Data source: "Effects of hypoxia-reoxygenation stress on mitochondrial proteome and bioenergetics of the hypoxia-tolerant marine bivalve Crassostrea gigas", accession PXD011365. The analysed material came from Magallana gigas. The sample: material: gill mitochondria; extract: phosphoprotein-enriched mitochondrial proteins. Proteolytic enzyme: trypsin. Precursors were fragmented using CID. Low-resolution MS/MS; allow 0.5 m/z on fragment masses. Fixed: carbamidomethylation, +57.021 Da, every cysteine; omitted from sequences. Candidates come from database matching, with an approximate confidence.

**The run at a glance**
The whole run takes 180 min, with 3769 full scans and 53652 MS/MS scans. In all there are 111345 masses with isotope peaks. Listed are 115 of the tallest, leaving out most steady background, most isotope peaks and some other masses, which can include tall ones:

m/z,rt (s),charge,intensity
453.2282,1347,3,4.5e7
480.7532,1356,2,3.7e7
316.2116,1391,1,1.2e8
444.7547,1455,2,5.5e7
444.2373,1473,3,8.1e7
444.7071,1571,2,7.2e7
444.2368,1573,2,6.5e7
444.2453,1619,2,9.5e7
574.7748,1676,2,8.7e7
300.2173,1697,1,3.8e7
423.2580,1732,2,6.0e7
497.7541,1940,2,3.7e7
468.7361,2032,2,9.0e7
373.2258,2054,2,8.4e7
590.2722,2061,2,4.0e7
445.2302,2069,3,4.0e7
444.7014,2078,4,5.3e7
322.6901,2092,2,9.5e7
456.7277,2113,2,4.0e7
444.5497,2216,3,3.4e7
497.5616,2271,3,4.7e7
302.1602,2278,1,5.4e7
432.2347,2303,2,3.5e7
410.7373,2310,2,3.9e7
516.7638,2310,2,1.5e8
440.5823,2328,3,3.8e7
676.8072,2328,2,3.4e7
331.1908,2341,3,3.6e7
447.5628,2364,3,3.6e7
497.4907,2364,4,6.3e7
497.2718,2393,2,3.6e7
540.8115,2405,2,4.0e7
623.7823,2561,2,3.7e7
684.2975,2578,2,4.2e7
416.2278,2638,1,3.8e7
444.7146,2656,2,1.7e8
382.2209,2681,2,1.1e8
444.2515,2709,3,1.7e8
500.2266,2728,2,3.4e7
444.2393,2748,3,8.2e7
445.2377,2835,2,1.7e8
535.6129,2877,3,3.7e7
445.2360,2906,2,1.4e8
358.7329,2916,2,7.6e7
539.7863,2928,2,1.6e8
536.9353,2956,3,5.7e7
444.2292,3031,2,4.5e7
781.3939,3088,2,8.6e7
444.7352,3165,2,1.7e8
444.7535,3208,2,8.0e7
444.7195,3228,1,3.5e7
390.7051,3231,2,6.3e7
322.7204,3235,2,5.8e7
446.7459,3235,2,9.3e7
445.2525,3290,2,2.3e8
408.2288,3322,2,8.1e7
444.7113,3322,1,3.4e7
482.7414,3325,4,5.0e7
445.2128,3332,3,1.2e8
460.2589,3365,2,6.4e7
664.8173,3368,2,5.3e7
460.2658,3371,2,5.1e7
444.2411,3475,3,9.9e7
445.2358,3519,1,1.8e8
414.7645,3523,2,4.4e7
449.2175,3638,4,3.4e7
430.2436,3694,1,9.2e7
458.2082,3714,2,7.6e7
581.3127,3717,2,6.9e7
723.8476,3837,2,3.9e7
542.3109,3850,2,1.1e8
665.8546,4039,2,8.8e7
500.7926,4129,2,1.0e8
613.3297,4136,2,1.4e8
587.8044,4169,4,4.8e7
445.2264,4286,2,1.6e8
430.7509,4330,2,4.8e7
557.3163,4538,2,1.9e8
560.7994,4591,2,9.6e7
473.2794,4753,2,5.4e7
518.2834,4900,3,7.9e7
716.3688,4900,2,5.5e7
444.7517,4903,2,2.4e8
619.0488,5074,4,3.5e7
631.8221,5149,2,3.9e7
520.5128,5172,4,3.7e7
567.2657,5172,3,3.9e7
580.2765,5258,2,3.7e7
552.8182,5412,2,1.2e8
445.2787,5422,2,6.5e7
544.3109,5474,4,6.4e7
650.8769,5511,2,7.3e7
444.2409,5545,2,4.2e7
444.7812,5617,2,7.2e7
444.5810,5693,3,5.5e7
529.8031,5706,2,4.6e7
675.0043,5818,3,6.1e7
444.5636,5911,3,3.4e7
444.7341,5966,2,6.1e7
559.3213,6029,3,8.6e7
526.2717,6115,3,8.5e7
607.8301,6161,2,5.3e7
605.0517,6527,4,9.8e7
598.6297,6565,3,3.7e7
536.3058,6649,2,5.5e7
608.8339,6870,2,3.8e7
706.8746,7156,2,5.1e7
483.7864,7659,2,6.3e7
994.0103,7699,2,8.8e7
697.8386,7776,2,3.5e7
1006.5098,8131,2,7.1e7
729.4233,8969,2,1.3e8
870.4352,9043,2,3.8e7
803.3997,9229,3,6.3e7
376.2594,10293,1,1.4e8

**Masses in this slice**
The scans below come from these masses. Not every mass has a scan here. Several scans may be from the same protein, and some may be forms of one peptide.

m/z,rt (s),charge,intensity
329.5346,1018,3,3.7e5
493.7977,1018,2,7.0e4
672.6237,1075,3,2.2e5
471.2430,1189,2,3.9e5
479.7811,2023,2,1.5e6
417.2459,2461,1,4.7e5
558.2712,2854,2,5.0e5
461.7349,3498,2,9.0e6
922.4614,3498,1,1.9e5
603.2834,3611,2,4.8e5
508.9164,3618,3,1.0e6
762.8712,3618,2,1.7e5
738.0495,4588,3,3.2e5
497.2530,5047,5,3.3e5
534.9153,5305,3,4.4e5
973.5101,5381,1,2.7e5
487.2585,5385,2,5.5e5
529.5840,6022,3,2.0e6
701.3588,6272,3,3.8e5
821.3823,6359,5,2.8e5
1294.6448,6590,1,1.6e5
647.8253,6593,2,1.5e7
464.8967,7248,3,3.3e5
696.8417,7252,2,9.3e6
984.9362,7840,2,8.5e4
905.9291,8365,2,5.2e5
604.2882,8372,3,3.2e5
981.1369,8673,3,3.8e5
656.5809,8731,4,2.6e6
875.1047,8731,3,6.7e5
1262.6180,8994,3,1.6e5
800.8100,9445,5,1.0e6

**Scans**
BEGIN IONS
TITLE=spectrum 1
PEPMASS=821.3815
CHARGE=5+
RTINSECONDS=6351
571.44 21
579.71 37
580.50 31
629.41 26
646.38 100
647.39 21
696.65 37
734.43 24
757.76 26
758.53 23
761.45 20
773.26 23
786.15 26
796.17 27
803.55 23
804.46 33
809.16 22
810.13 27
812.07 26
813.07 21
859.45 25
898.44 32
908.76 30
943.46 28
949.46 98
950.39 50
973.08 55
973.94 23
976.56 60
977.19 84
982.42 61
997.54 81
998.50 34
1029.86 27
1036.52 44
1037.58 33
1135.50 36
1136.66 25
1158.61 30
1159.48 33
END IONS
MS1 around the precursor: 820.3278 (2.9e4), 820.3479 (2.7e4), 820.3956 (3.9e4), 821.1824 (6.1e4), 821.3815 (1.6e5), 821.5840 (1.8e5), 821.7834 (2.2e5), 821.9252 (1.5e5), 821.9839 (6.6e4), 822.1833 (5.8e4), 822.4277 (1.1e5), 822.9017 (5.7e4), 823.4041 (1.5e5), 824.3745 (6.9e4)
Leading candidate: AKSEVLEEEGLSQSHEFYHALTEDDVPDEAENMKPK selected as M+1
Estimated confidence: moderate
Alternatives: AKSEVLEEEGLSQ[+0.9840]SHEFYHALTEDDVPDEAENMKPK - very low
A deamidated peptide is hard to tell from a heavier isotope of the unmodified one.
Fragment matches, taking the likeliest candidate:
- y10, 1158.61
- y11²⁺, 629.41
- y14²⁺, 809.16
- y15²⁺, 859.45
- y27³⁺, 1029.86
- b25³⁺, 949.46
- b26³⁺, 982.42

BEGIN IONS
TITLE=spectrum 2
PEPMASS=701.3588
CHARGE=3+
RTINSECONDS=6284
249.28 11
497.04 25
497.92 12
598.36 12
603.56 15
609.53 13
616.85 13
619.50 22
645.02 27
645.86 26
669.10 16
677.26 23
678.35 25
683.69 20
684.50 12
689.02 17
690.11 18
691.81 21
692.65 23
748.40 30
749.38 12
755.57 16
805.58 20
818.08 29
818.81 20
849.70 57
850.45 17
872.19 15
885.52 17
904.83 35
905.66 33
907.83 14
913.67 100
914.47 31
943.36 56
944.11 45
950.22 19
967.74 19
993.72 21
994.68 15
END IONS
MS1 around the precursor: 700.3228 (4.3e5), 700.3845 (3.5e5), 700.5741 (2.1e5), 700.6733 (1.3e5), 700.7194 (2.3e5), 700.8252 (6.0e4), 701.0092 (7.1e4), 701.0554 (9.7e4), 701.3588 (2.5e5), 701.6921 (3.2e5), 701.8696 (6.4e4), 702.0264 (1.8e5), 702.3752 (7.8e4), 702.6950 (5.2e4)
Leading candidate: YLQSTDHPLLSVACLAEGK
Estimated confidence: high
Fragment matches:
- y6, 677.26
- y7, 748.40
- y14²⁺, 755.57
- y16²⁺, 849.70
- y17²⁺, 913.67
- y17³⁺, 609.53
- b12²⁺, 678.35
- b16²⁺, 885.52
- b17²⁺, 950.22
- b11-H2O²⁺, 619.50
- a2, 249.28
- y7 13C, 749.38

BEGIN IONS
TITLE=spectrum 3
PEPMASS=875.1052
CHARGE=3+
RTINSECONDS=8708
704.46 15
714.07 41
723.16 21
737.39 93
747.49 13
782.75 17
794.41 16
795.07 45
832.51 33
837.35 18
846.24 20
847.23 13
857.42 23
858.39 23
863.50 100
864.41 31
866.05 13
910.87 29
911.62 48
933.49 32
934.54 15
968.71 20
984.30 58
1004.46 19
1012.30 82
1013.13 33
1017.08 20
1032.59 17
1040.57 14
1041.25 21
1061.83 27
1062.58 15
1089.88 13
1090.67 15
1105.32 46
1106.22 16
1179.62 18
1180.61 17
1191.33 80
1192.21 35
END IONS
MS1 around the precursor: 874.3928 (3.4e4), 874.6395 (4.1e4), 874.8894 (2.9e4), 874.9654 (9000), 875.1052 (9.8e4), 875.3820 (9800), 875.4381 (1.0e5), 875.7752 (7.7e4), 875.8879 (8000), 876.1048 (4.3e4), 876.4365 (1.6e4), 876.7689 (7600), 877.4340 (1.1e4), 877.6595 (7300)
Leading candidate: ELGDSVSDEKLRDFVWNTLQSGK
Estimated confidence: very high
Fragment matches:
- y7, 747.49
- y8, 933.49
- y9, 1032.59
- y10, 1179.62
- y13²⁺, 782.75
- y15²⁺, 910.87
- y16²⁺, 968.71
- y17²⁺, 1012.30
- y18²⁺, 1061.83
- y19²⁺, 1105.32
- y19³⁺, 737.39
- y21²⁺, 1191.33
- b13²⁺, 723.16
- b15²⁺ or y14²⁺, 846.24
- y8 13C, 934.54
- y10 13C, 1180.61

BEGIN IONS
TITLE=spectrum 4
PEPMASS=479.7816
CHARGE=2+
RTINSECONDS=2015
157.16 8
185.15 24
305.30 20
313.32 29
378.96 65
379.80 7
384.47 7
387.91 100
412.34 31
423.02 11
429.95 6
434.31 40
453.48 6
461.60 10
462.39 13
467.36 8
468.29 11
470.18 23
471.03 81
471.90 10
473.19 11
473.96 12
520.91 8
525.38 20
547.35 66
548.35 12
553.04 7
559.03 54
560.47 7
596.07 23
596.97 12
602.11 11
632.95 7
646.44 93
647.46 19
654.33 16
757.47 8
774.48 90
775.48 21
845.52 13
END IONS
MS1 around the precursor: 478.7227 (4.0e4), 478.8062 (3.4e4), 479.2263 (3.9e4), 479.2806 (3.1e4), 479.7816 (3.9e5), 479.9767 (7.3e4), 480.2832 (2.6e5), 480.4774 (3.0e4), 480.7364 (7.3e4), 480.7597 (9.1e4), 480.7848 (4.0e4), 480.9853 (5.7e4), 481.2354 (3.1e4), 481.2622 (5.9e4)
Leading candidate: LAQVIESAK
Estimated confidence: very high
Fragment matches:
- y3, 305.30
- y4, 434.31
- y5, 547.35
- y6, 646.44
- y7, 774.48
- y7²⁺, 387.91
- y8, 845.52
- b2, 185.15
- b3, 313.32
- b4, 412.34
- b5, 525.38
- b6, 654.33
- y7-NH3, 757.47
- y7-H2O²⁺, 378.96
- a2, 157.16
- precursor-H2O²⁺, 471.03
- y5 13C, 548.35
- y6 13C, 647.46
- y7 13C, 775.48

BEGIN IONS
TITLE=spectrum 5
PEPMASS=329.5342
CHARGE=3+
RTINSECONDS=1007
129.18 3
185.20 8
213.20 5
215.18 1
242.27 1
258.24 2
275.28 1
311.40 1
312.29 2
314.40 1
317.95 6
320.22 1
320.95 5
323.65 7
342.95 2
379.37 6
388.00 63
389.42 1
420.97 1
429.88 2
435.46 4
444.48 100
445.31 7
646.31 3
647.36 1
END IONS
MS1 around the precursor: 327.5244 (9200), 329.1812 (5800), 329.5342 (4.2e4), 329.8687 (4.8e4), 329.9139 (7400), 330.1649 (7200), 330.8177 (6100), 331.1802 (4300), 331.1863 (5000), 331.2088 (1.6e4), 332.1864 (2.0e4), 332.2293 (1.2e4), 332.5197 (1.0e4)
Leading candidate: VLKEEIQK
Estimated confidence: very high
Fragment matches:
- y5, 646.31
- y6²⁺, 388.00
- y7²⁺, 444.48
- b2, 213.20
- y7-H2O²⁺, 435.46
- a2, 185.20
- y5 13C, 647.36

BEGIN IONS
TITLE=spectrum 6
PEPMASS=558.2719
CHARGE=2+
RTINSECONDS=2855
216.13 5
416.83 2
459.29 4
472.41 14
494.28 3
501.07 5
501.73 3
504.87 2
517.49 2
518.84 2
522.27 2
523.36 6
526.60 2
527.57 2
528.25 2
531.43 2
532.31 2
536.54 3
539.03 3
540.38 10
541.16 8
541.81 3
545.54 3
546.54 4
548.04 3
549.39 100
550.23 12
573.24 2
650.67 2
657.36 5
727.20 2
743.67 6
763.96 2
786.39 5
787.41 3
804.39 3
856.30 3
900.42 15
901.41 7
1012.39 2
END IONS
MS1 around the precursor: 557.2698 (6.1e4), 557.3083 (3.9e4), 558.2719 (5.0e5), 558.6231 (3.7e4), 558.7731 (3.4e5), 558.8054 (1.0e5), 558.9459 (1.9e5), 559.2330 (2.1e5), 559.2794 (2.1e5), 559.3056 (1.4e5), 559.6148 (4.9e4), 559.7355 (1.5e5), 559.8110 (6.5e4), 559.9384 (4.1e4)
Leading candidate: NTNEYYALK
Estimated confidence: very high
Fragment matches:
- y4, 494.28
- y5, 657.36
- y6, 786.39
- y7, 900.42
- b2, 216.13
- b4, 459.29
- b7, 856.30
- precursor-H2O²⁺, 549.39
- y6 13C, 787.41
- y7 13C, 901.41

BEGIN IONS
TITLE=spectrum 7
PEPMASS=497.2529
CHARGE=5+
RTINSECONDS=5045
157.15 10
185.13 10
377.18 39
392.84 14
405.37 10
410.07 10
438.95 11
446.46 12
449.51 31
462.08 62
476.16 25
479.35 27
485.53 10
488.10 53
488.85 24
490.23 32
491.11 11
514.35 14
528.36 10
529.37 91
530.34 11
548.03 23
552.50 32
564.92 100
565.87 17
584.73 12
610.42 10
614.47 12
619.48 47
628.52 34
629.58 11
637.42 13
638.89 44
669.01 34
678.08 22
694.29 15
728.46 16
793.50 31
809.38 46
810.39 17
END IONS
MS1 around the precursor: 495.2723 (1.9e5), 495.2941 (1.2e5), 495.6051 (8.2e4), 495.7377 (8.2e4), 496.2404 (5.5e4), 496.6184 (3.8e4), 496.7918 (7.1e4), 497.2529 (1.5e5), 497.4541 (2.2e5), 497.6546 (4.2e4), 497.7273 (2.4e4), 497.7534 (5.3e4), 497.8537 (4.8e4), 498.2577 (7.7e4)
Leading candidate: YLQSTDHPLLSVACLAEGKHDK
Estimated confidence: high
Fragment matches:
- y7²⁺, 392.84
- y8²⁺, 449.51
- y9²⁺, 529.37
- y10²⁺, 564.92
- y11²⁺, 614.47
- y11³⁺, 410.07
- y12³⁺, 438.95
- y14³⁺, 514.35
- b3, 405.37
- b9²⁺, 528.36
- b10²⁺, 584.73
- b11²⁺, 628.52
- b12²⁺, 678.08
- b14²⁺, 793.50
- b11-H2O²⁺, 619.48
- b12-H2O²⁺, 669.01
- a3, 377.18

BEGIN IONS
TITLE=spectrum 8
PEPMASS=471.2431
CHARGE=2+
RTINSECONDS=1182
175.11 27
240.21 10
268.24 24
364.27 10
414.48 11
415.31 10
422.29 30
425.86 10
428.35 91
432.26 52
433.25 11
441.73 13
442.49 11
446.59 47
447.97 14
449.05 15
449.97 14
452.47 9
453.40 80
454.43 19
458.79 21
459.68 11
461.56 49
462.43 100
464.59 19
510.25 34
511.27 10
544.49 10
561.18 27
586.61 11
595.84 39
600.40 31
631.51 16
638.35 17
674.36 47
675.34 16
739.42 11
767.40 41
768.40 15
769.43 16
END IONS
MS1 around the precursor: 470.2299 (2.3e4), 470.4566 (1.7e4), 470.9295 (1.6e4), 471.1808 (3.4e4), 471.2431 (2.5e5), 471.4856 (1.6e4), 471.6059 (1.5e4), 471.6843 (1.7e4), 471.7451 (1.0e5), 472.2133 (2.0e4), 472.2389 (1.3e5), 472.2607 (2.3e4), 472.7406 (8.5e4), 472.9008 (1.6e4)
Leading candidate: [-17.0265]-QRLEQER
Estimated confidence: very high
Fragment matches:
- y1, 175.11
- y3, 432.26
- y4, 561.18
- y5, 674.36
- b2, 268.24
- b4, 510.25
- b5, 638.35
- b6, 767.40
- b3-NH3, 364.27
- a2, 240.21
- a6, 739.42
- precursor-H2O²⁺, 462.43
- y3 13C, 433.25
- b4 13C, 511.27
- y5 13C, 675.34
- b6 13C, 768.40

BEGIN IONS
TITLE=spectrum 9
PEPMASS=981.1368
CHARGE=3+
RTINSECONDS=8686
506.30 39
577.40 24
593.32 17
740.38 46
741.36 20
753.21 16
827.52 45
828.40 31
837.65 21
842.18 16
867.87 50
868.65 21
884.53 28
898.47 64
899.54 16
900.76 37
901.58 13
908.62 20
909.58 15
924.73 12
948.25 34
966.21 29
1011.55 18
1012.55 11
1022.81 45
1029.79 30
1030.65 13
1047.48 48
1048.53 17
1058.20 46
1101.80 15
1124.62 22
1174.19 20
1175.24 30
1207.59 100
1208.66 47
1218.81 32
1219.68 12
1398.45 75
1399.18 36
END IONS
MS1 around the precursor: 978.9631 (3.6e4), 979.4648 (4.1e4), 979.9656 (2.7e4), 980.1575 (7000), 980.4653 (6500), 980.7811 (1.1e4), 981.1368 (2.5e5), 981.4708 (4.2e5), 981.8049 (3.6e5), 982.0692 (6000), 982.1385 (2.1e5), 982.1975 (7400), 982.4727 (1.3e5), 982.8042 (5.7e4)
Leading candidate: EGILNDEIYCPPETSVLLASYACQAK
Estimated confidence: high
Fragment matches:
- y4, 506.30
- y5, 577.40
- y6, 740.38
- y7, 827.52
- y8, 898.47
- y9, 1011.55
- y10, 1124.62
- y16²⁺, 867.87
- y17²⁺, 948.25
- y18²⁺, 1029.79
- b8, 884.53
- b9, 1047.48
- b10, 1207.59
- b17²⁺, 966.21
- b18²⁺, 1022.81
- b19²⁺, 1058.20
- b20²⁺, 1101.80
- b22²⁺, 1218.81
- b25²⁺, 1398.45
- b16-H2O²⁺, 900.76
- b21-H2O²⁺, 1174.19
- y6 13C, 741.36
- y8 13C, 899.54
- y9 13C, 1012.55
- b9 13C, 1048.53
- b10 13C, 1208.66

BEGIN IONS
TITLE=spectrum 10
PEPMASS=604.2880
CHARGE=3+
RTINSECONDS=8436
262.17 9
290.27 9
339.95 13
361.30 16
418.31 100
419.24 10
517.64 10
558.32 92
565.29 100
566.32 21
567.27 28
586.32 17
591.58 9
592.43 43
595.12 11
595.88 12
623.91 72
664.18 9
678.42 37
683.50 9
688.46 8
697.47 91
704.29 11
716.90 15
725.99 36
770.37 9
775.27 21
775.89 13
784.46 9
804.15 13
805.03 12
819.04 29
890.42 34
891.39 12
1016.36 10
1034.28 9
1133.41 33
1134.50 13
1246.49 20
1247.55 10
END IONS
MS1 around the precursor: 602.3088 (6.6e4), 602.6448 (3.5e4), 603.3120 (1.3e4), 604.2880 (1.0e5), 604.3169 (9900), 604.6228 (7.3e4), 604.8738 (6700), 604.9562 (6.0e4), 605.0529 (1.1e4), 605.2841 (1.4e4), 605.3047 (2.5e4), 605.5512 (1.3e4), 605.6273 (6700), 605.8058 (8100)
Leading candidate: MTEMNYYTVLFGVSR
Estimated confidence: very high
Fragment matches:
- y2, 262.17
- y3, 361.30
- y4, 418.31
- y5, 565.29
- y6, 678.42
- y6²⁺, 339.95
- b6, 770.37
- b8, 1034.28
- b8²⁺, 517.64
- b9, 1133.41
- b9²⁺, 567.27
- b10, 1246.49
- b10²⁺, 623.91
- b11²⁺, 697.47
- b13²⁺, 775.27
- b14²⁺, 819.04
- b8-H2O, 1016.36
- b9-H2O²⁺, 558.32
- b11-H2O²⁺, 688.46
- y4 13C, 419.24
- y5 13C, 566.32
- b9 13C, 1134.50
- b10 13C, 1247.55

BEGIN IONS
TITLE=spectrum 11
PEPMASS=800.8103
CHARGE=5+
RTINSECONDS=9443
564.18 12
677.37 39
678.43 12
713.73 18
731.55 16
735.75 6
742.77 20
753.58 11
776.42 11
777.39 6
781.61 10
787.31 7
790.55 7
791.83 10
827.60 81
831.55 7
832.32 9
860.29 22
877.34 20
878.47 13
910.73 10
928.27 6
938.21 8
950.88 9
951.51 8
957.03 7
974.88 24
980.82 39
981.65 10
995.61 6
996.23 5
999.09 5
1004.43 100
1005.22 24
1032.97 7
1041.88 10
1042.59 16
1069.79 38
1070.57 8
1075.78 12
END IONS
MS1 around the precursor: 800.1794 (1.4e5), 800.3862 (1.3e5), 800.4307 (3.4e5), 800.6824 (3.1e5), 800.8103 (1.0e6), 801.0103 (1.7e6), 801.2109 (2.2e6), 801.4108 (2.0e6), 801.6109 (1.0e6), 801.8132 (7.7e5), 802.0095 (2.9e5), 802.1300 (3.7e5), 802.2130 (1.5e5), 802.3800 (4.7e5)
Leading candidate: SPLPNHVITMLNNFPHNLHPMTQFSAAITVLNSESK
Estimated confidence: high
Fragment matches:
- y5, 564.18
- y6, 677.37
- y7, 776.42
- y8, 877.34
- b27³⁺, 1004.43
- b29³⁺, 1075.78
- y18²⁺ or b26³⁺, 980.82
- y6 13C, 678.43
- y7 13C, 777.39
- y8 13C, 878.47

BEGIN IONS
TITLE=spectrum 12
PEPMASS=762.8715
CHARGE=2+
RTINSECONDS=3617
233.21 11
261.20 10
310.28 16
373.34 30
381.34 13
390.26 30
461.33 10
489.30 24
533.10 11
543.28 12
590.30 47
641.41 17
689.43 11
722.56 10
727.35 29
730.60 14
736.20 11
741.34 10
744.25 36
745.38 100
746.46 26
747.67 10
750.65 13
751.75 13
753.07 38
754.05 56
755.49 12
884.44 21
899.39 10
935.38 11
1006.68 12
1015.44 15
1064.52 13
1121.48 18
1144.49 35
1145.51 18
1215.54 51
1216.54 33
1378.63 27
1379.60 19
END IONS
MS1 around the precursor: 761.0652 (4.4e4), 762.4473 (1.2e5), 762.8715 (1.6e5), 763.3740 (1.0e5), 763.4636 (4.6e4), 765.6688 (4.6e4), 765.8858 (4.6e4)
Leading candidate: IRELNEEMEAYK
Estimated confidence: very high
Fragment matches:
- y2, 310.28
- y5, 641.41
- y7, 899.39
- b6, 755.49
- b7, 884.44
- b8, 1015.44
- b9, 1144.49
- b10, 1215.54
- b11, 1378.63
- y3 or b3-H2O, 381.34
- precursor-H2O²⁺, 754.05
- b9 13C, 1145.51
- b10 13C, 1216.54
- b11 13C, 1379.60

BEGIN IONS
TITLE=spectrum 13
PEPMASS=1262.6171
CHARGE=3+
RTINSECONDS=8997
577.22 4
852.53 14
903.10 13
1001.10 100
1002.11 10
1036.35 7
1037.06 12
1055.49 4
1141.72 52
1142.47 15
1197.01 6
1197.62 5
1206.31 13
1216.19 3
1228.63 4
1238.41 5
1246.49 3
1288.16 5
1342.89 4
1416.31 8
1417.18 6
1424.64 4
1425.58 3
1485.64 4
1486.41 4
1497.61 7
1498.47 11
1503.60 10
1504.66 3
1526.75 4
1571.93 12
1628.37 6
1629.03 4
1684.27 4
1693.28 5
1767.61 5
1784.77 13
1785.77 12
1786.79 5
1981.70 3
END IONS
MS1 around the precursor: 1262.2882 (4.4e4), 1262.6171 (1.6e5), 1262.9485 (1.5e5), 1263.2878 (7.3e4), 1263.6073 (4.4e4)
Leading candidate: SLTVENFYEQYEPLAPVTPSEAEQKEIDSITEK selected as M+1
Estimated confidence: high
Fragment matches:
- y5, 577.22
- y15²⁺, 852.53
- y16²⁺, 903.10
- y18²⁺, 1001.10
- y19²⁺, 1036.35
- y21²⁺, 1141.72
- y22²⁺, 1206.31
- y25²⁺, 1416.31
- y26²⁺, 1497.61
- y28²⁺, 1628.37
- y29²⁺, 1693.28
- b12, 1503.60
- b15, 1784.77
- y22-H2O²⁺, 1197.01
- y24-H2O²⁺, 1342.89
- b12-H2O, 1485.64
- a9, 1055.49
- b12 13C, 1504.66
- b15 13C, 1785.77

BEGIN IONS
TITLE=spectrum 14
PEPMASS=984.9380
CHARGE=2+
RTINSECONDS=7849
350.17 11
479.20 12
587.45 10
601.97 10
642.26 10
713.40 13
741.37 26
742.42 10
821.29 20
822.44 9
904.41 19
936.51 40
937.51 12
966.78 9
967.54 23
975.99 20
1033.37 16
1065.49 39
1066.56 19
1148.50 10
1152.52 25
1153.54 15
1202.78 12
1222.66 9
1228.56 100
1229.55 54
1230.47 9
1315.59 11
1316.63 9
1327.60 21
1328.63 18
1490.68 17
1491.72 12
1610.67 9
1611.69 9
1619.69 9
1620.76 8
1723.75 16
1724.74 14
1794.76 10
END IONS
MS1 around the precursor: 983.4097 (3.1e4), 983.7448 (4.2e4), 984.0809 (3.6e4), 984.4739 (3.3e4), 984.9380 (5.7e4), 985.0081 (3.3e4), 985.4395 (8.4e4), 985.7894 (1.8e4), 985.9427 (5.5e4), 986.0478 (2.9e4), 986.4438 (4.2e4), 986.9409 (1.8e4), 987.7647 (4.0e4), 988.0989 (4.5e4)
Leading candidate: YWEYVYEDSM[+15.9949]DLIAR
Estimated confidence: very high
Fragment matches:
- y5, 587.45
- y7, 821.29
- y8, 936.51
- y9, 1065.49
- y10, 1228.56
- y11, 1327.60
- y12, 1490.68
- y13, 1619.69
- b2, 350.17
- b3, 479.20
- b4, 642.26
- b5, 741.37
- b6, 904.41
- b7, 1033.37
- b8, 1148.50
- b12, 1610.67
- b13, 1723.75
- b14, 1794.76
- a5, 713.40
- precursor-H2O²⁺, 975.99
- b5 13C, 742.42
- y7 13C, 822.44
- y8 13C, 937.51
- y9 13C, 1066.56
- y10 13C, 1229.55
- y11 13C, 1328.63
- y12 13C, 1491.72
- b12 13C, 1611.69
- y13 13C, 1620.76
- b13 13C, 1724.74

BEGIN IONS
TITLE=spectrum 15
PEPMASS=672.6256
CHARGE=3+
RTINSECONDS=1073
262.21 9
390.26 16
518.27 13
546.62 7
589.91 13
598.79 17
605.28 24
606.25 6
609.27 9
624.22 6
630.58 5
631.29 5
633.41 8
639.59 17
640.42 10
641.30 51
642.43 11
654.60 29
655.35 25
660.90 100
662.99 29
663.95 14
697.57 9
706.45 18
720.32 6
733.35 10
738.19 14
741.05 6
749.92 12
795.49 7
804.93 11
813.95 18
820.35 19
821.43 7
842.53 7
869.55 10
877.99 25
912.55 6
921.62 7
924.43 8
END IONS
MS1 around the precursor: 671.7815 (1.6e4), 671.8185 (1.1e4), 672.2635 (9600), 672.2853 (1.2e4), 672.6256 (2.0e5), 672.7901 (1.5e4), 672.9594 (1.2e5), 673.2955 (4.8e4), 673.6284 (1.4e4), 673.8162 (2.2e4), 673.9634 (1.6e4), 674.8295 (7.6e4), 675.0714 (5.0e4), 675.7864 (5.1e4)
Leading candidate: EHGAEDVGEGSQSQSQGASR
Estimated confidence: very high
Fragment matches:
- y2, 262.21
- y4, 390.26
- y5, 518.27
- y6, 605.28
- y7, 733.35
- y8, 820.35
- y11²⁺, 546.62
- b7, 738.19
- b8, 795.49
- b9, 924.43
- b12²⁺, 598.79
- b14²⁺, 706.45
- b15²⁺, 749.92
- b16²⁺, 813.95
- b17²⁺, 842.53
- b18²⁺, 877.99
- b19²⁺, 921.62
- b7-H2O, 720.32
- b12-H2O²⁺, 589.91
- b13-H2O²⁺, 633.41
- b16-H2O²⁺, 804.93
- b19-H2O²⁺, 912.55
- y6 13C, 606.25
- y8 13C, 821.43

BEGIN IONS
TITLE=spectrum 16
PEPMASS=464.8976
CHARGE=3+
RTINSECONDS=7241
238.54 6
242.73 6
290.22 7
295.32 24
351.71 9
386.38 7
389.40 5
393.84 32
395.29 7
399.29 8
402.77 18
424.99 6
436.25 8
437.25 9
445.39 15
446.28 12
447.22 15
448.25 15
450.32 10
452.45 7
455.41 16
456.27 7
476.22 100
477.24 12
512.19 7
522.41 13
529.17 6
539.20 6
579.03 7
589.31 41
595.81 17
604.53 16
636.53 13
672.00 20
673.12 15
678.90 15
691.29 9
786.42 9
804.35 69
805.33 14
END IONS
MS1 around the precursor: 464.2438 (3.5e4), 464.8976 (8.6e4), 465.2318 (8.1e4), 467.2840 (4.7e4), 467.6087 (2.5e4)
Leading candidate: ALGCMASLIWDR
Estimated confidence: high
Fragment matches:
- y2, 290.22
- y3, 476.22
- y3²⁺, 238.54
- y4, 589.31
- y4²⁺, 295.32
- y5²⁺, 351.71
- y6²⁺, 395.29
- b7, 691.29
- b8, 804.35
- b8²⁺, 402.77
- y6-H2O²⁺, 386.38
- y10-H2O²⁺, 595.81
- b8-H2O²⁺, 393.84
- b9-H2O²⁺, 450.32
- y3 13C, 477.24
- b8 13C, 805.33

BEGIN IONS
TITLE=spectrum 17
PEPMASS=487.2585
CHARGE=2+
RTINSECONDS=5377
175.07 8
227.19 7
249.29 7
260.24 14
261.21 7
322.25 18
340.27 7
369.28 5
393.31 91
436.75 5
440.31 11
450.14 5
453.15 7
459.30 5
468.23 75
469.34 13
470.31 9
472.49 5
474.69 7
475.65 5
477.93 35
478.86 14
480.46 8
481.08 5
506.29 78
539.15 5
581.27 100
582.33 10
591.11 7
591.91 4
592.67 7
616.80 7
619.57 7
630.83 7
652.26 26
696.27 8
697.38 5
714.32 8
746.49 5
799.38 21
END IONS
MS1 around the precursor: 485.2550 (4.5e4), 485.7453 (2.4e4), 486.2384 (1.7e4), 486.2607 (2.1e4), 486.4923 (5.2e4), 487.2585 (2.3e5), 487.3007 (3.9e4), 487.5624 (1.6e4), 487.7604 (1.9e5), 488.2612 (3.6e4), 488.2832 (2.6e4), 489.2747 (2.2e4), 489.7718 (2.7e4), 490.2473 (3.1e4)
Leading candidate: [-17.0265]-QQEVIAFR
Estimated confidence: very high
Fragment matches:
- y1, 175.07
- y2, 322.25
- y3, 393.31
- y4, 506.29
- b4, 468.23
- b5, 581.27
- b6, 652.26
- b7, 799.38
- b4-H2O, 450.14
- precursor-H2O²⁺, 477.93
- b4 13C, 469.34
- b5 13C, 582.33

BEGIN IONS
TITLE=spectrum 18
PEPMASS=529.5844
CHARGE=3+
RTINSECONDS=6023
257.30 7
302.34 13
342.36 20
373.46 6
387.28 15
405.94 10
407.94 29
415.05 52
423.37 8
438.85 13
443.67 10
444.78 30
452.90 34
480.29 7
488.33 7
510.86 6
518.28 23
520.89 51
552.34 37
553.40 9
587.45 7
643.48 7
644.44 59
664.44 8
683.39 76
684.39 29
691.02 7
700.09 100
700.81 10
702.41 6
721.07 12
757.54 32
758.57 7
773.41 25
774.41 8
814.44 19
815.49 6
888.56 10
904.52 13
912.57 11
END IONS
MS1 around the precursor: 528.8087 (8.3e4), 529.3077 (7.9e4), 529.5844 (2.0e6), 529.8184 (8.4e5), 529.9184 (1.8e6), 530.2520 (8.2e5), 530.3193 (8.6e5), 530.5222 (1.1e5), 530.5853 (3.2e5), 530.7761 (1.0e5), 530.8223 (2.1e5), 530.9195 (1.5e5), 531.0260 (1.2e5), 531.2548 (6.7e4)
Leading candidate: GMLREDAMMEYLK
Estimated confidence: very high
Fragment matches:
- y3, 423.37
- y4, 552.34
- y5, 683.39
- y5²⁺, 342.36
- y6, 814.44
- y6²⁺, 407.94
- y10²⁺, 643.48
- y11²⁺, 700.09
- y12³⁺, 510.86
- b3, 302.34
- b5, 587.45
- b6, 702.41
- b7, 773.41
- b7²⁺, 387.28
- b8, 904.52
- b8²⁺, 452.90
- b9²⁺, 518.28
- b11²⁺, 664.44
- b12²⁺, 721.07
- y11-H2O²⁺, 691.02
- y7²⁺ or b8-H2O²⁺, 443.67
- y4 13C, 553.40
- b7 13C, 774.41
- y6 13C, 815.49

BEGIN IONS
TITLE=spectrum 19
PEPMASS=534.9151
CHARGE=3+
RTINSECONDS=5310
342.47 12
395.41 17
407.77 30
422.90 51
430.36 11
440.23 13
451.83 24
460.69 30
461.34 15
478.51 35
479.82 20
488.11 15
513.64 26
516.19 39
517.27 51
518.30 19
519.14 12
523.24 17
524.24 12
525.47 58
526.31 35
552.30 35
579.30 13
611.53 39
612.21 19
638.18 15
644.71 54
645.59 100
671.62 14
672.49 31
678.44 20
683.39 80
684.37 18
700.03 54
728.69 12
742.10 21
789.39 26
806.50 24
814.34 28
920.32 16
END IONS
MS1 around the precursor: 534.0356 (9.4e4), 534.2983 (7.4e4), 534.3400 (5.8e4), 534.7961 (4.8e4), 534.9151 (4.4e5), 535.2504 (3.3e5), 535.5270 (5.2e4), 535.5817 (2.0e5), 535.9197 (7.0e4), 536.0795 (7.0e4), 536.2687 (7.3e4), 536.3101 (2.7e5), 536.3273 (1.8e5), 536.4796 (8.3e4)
Against scan 18, the neutral mass is about 15.99 Da heavier. Recurring here: that scan's y4, y5, y6, y6²⁺ and y11²⁺. Moved by the same mass, divided by the ion's charge: that scan's b7 to 789.39, b7²⁺ to 395.41, b8 to 920.32, b8²⁺ to 460.69, b11²⁺ to 672.49.
Leading candidate: GM[+15.9949]LREDAMMEYLK
Estimated confidence: very high
Fragment matches:
- y4, 552.30
- y5, 683.39
- y6, 814.34
- y6²⁺, 407.77
- y11²⁺, 700.03
- y12³⁺, 516.19
- b7, 789.39
- b7²⁺, 395.41
- b8, 920.32
- b8²⁺, 460.69
- b11²⁺, 672.49
- b12²⁺, 728.69
- b8-H2O²⁺, 451.83
- y5 13C, 684.37

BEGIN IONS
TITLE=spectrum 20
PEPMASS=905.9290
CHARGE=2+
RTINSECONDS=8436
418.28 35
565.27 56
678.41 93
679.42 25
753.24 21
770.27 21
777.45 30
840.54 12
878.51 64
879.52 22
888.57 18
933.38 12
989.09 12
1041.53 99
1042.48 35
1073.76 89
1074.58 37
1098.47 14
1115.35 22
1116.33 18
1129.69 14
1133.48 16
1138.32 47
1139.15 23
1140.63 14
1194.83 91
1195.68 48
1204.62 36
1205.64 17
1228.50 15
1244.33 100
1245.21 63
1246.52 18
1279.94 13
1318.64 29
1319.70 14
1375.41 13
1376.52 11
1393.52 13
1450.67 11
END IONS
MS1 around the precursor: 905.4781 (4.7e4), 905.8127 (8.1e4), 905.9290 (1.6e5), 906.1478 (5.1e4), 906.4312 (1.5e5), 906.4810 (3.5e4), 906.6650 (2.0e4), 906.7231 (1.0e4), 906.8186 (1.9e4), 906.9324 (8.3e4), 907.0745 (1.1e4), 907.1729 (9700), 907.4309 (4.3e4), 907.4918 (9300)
Same neutral mass as scan 10, at another charge and at about the same time. Recurring here: scan 10's b6, b9, b10, y4, y5 and y6.
Leading candidate: MTEMNYYTVLFGVSR
Estimated confidence: very high
Fragment matches:
- y4, 418.28
- y5, 565.27
- y6, 678.41
- y7, 777.45
- y8, 878.51
- y9, 1041.53
- y10, 1204.62
- y11, 1318.64
- y14²⁺, 840.54
- b6, 770.27
- b7, 933.38
- b9, 1133.48
- b10, 1246.52
- b11, 1393.52
- b12, 1450.67
- b6-NH3, 753.24
- b9-H2O, 1115.35
- b10-H2O, 1228.50
- y6 13C, 679.42
- y8 13C, 879.52
- y9 13C, 1042.48
- b9-H2O 13C, 1116.33
- y10 13C, 1205.64
- y11 13C, 1319.70

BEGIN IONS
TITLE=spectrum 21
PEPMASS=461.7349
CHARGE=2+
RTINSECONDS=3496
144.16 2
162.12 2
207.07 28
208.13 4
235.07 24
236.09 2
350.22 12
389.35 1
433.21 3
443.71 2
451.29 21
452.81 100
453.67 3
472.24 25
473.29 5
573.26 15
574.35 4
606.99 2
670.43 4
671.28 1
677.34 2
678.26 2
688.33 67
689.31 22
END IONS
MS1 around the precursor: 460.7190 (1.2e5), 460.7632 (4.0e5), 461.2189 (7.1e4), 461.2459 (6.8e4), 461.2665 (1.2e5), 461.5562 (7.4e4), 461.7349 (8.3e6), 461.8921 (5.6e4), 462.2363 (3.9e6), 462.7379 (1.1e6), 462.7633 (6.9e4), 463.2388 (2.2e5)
Leading candidate: SFDTPSLR
Estimated confidence: high
Fragment matches:
- y4, 472.24
- y5, 573.26
- y6, 688.33
- b2, 235.07
- b3, 350.22
- b4, 451.29
- y6-H2O, 670.43
- b4-H2O, 433.21
- a2, 207.07
- precursor-H2O²⁺, 452.81
- y4 13C, 473.29
- y5 13C, 574.35
- y6 13C, 689.31

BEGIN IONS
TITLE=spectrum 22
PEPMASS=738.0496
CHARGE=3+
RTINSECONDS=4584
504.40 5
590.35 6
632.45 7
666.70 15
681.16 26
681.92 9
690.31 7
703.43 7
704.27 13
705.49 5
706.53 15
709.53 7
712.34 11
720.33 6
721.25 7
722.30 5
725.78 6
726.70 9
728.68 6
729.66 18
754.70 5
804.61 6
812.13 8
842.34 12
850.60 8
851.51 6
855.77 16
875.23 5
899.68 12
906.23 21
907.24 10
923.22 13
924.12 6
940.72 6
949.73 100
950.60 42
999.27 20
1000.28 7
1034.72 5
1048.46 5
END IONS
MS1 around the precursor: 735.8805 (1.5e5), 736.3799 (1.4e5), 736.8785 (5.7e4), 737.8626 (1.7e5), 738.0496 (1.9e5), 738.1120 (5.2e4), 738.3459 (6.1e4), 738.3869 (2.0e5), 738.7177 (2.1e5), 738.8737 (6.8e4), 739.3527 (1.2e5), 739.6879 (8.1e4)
Leading candidate: SGAVSTSDLDSKDVFIVDTKK
Estimated confidence: very high
Fragment matches:
- y6, 703.43
- y7, 850.60
- y13²⁺, 754.70
- y15²⁺, 855.77
- y16²⁺, 906.23
- y18²⁺, 999.27
- y18³⁺, 666.70
- y19²⁺, 1034.72
- b13²⁺, 632.45
- b16²⁺ or y14²⁺, 812.13
- y8 or y17²⁺, 949.73
- y7 13C, 851.51

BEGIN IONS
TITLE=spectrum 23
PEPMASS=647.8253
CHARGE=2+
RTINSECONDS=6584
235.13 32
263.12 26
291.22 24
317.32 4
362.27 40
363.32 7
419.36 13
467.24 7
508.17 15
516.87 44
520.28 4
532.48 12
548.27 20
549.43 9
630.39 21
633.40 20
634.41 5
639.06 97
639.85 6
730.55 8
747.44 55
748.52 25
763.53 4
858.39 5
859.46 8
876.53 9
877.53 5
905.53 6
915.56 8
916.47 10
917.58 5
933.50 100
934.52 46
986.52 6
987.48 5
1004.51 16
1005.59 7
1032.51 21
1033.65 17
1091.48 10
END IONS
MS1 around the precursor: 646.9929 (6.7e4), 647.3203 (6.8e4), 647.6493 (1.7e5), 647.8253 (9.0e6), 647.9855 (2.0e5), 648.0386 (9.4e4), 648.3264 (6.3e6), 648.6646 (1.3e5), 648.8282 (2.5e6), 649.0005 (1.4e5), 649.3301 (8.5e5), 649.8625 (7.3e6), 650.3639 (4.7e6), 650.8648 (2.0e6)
Against scan 3, the neutral mass is about 1328.66 Da lighter. Recurring here: that scan's y7, y8 and y9.
Leading candidate: DFVWNTLQSGK
Estimated confidence: very high
Fragment matches:
- y3, 291.22
- y4, 419.36
- y5, 532.48
- y6, 633.40
- y6²⁺, 317.32
- y7, 747.44
- y8, 933.50
- y8²⁺, 467.24
- y9, 1032.51
- y9²⁺, 516.87
- b2, 263.12
- b3, 362.27
- b4, 548.27
- b6, 763.53
- b7, 876.53
- b8, 1004.51
- b9, 1091.48
- y7-NH3, 730.55
- y8-H2O, 915.56
- y8-NH3, 916.47
- b7-H2O, 858.39
- b7-NH3, 859.46
- b8-H2O, 986.52
- a2, 235.13
- a4, 520.28
- precursor-H2O²⁺, 639.06
- b3 13C, 363.32
- b4 13C, 549.43
- y7 13C, 748.52
- b7 13C, 877.53
- y8-NH3 13C, 917.58
- y8 13C, 934.52
- b8 13C, 1005.59
- y9 13C, 1033.65

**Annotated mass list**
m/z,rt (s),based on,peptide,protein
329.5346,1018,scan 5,VLKEEIQK,"Myosin heavy chain, non-muscle (K1PEW5)"
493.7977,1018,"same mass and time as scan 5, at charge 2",VLKEEIQK,"Myosin heavy chain, non-muscle (K1PEW5)"
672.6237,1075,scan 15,EHGAEDVGEGSQSQSQGASR,NSFL1 cofactor p47 (A0A8W8NSN4)
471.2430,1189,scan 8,[-17.0265]-QRLEQER,Radixin (K1PUJ1)
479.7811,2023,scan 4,LAQVIESAK,Translational activator of cytochrome c oxidase 1 (A0A8W8MTA3)
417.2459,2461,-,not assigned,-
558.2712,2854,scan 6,NTNEYYALK,protein kinase C (A0A8W8KLA2)
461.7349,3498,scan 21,SFDTPSLR,Citrate synthase (A0A8W8MWR9)
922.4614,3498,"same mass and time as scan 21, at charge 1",SFDTPSLR,Citrate synthase (A0A8W8MWR9)
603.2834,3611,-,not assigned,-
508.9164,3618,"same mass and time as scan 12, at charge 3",IRELNEEMEAYK,Radixin (K1PUJ1)
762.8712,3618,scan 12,IRELNEEMEAYK,Radixin (K1PUJ1)
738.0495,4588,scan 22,SGAVSTSDLDSKDVFIVDTKK,Actin-modulator (A0A8W8M5G4)
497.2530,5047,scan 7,YLQSTDHPLLSVACLAEGKHDK,Actin-modulator (A0A8W8M5G4)
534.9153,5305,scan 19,GM[+15.9949]LREDAMMEYLK,Radixin (K1PUJ1)
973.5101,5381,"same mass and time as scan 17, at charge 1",[-17.0265]-QQEVIAFR,Citrate synthase (A0A8W8MWR9)
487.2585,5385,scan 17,[-17.0265]-QQEVIAFR,Citrate synthase (A0A8W8MWR9)
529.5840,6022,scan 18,GMLREDAMMEYLK,Radixin (K1PUJ1)
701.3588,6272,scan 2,YLQSTDHPLLSVACLAEGK,Actin-modulator (A0A8W8M5G4)
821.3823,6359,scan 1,AKSEVLEEEGLSQSHEFYHALTEDDVPDEAENMKPK selected as M+1 (uncertain),"Actin-modulator (A0A8W8M5G4), if the peptide is right"
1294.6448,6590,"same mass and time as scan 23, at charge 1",DFVWNTLQSGK,Citrate synthase (A0A8W8MWR9)
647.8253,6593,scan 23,DFVWNTLQSGK,Citrate synthase (A0A8W8MWR9)
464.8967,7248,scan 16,ALGCMASLIWDR,Citrate synthase (A0A8W8MWR9)
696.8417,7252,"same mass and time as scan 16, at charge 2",ALGCMASLIWDR,Citrate synthase (A0A8W8MWR9)
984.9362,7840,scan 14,YWEYVYEDSM[+15.9949]DLIAR,Citrate synthase (A0A8W8MWR9)
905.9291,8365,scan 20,MTEMNYYTVLFGVSR,Citrate synthase (A0A8W8MWR9)
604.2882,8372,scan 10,MTEMNYYTVLFGVSR,Citrate synthase (A0A8W8MWR9)
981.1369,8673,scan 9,EGILNDEIYCPPETSVLLASYACQAK,Radixin (K1PUJ1)
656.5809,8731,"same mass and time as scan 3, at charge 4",ELGDSVSDEKLRDFVWNTLQSGK,Citrate synthase (A0A8W8MWR9)
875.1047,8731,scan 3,ELGDSVSDEKLRDFVWNTLQSGK,Citrate synthase (A0A8W8MWR9)
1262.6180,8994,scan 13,SLTVENFYEQYEPLAPVTPSEAEQKEIDSITEK selected as M+1,Translational activator of cytochrome c oxidase 1 (A0A8W8MTA3)
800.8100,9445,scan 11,SPLPNHVITMLNNFPHNLHPMTQFSAAITVLNSESK,Citrate synthase (A0A8W8MWR9)

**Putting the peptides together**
- Scans 2, 7 and 22: 3 peptides of Actin-modulator (A0A8W8M5G4, Magallana gigas). These scans cover residues 293-313 and 338-359 of its 367 residues. Scan 1 may belong here too.
- Scans 3, 10, 11, 14, 16, 17, 20, 21 and 23: 8 peptides of Citrate synthase (A0A8W8MWR9, Magallana gigas). These scans cover residues 47-54, 147-182, 196-210, 320-342, 416-442 and 453-460 of its 479 residues.
- Scans 4 and 13: 2 peptides of Translational activator of cytochrome c oxidase 1 (A0A8W8MTA3, Magallana gigas). These scans cover residues 135-143 and 279-311 of its 327 residues.
- Scans 8, 9, 12, 18 and 19: 4 peptides of Radixin (CGI_10017309, K1PUJ1, Magallana gigas). These scans cover residues 125-150, 198-210, 338-344 and 382-393 of its 588 residues.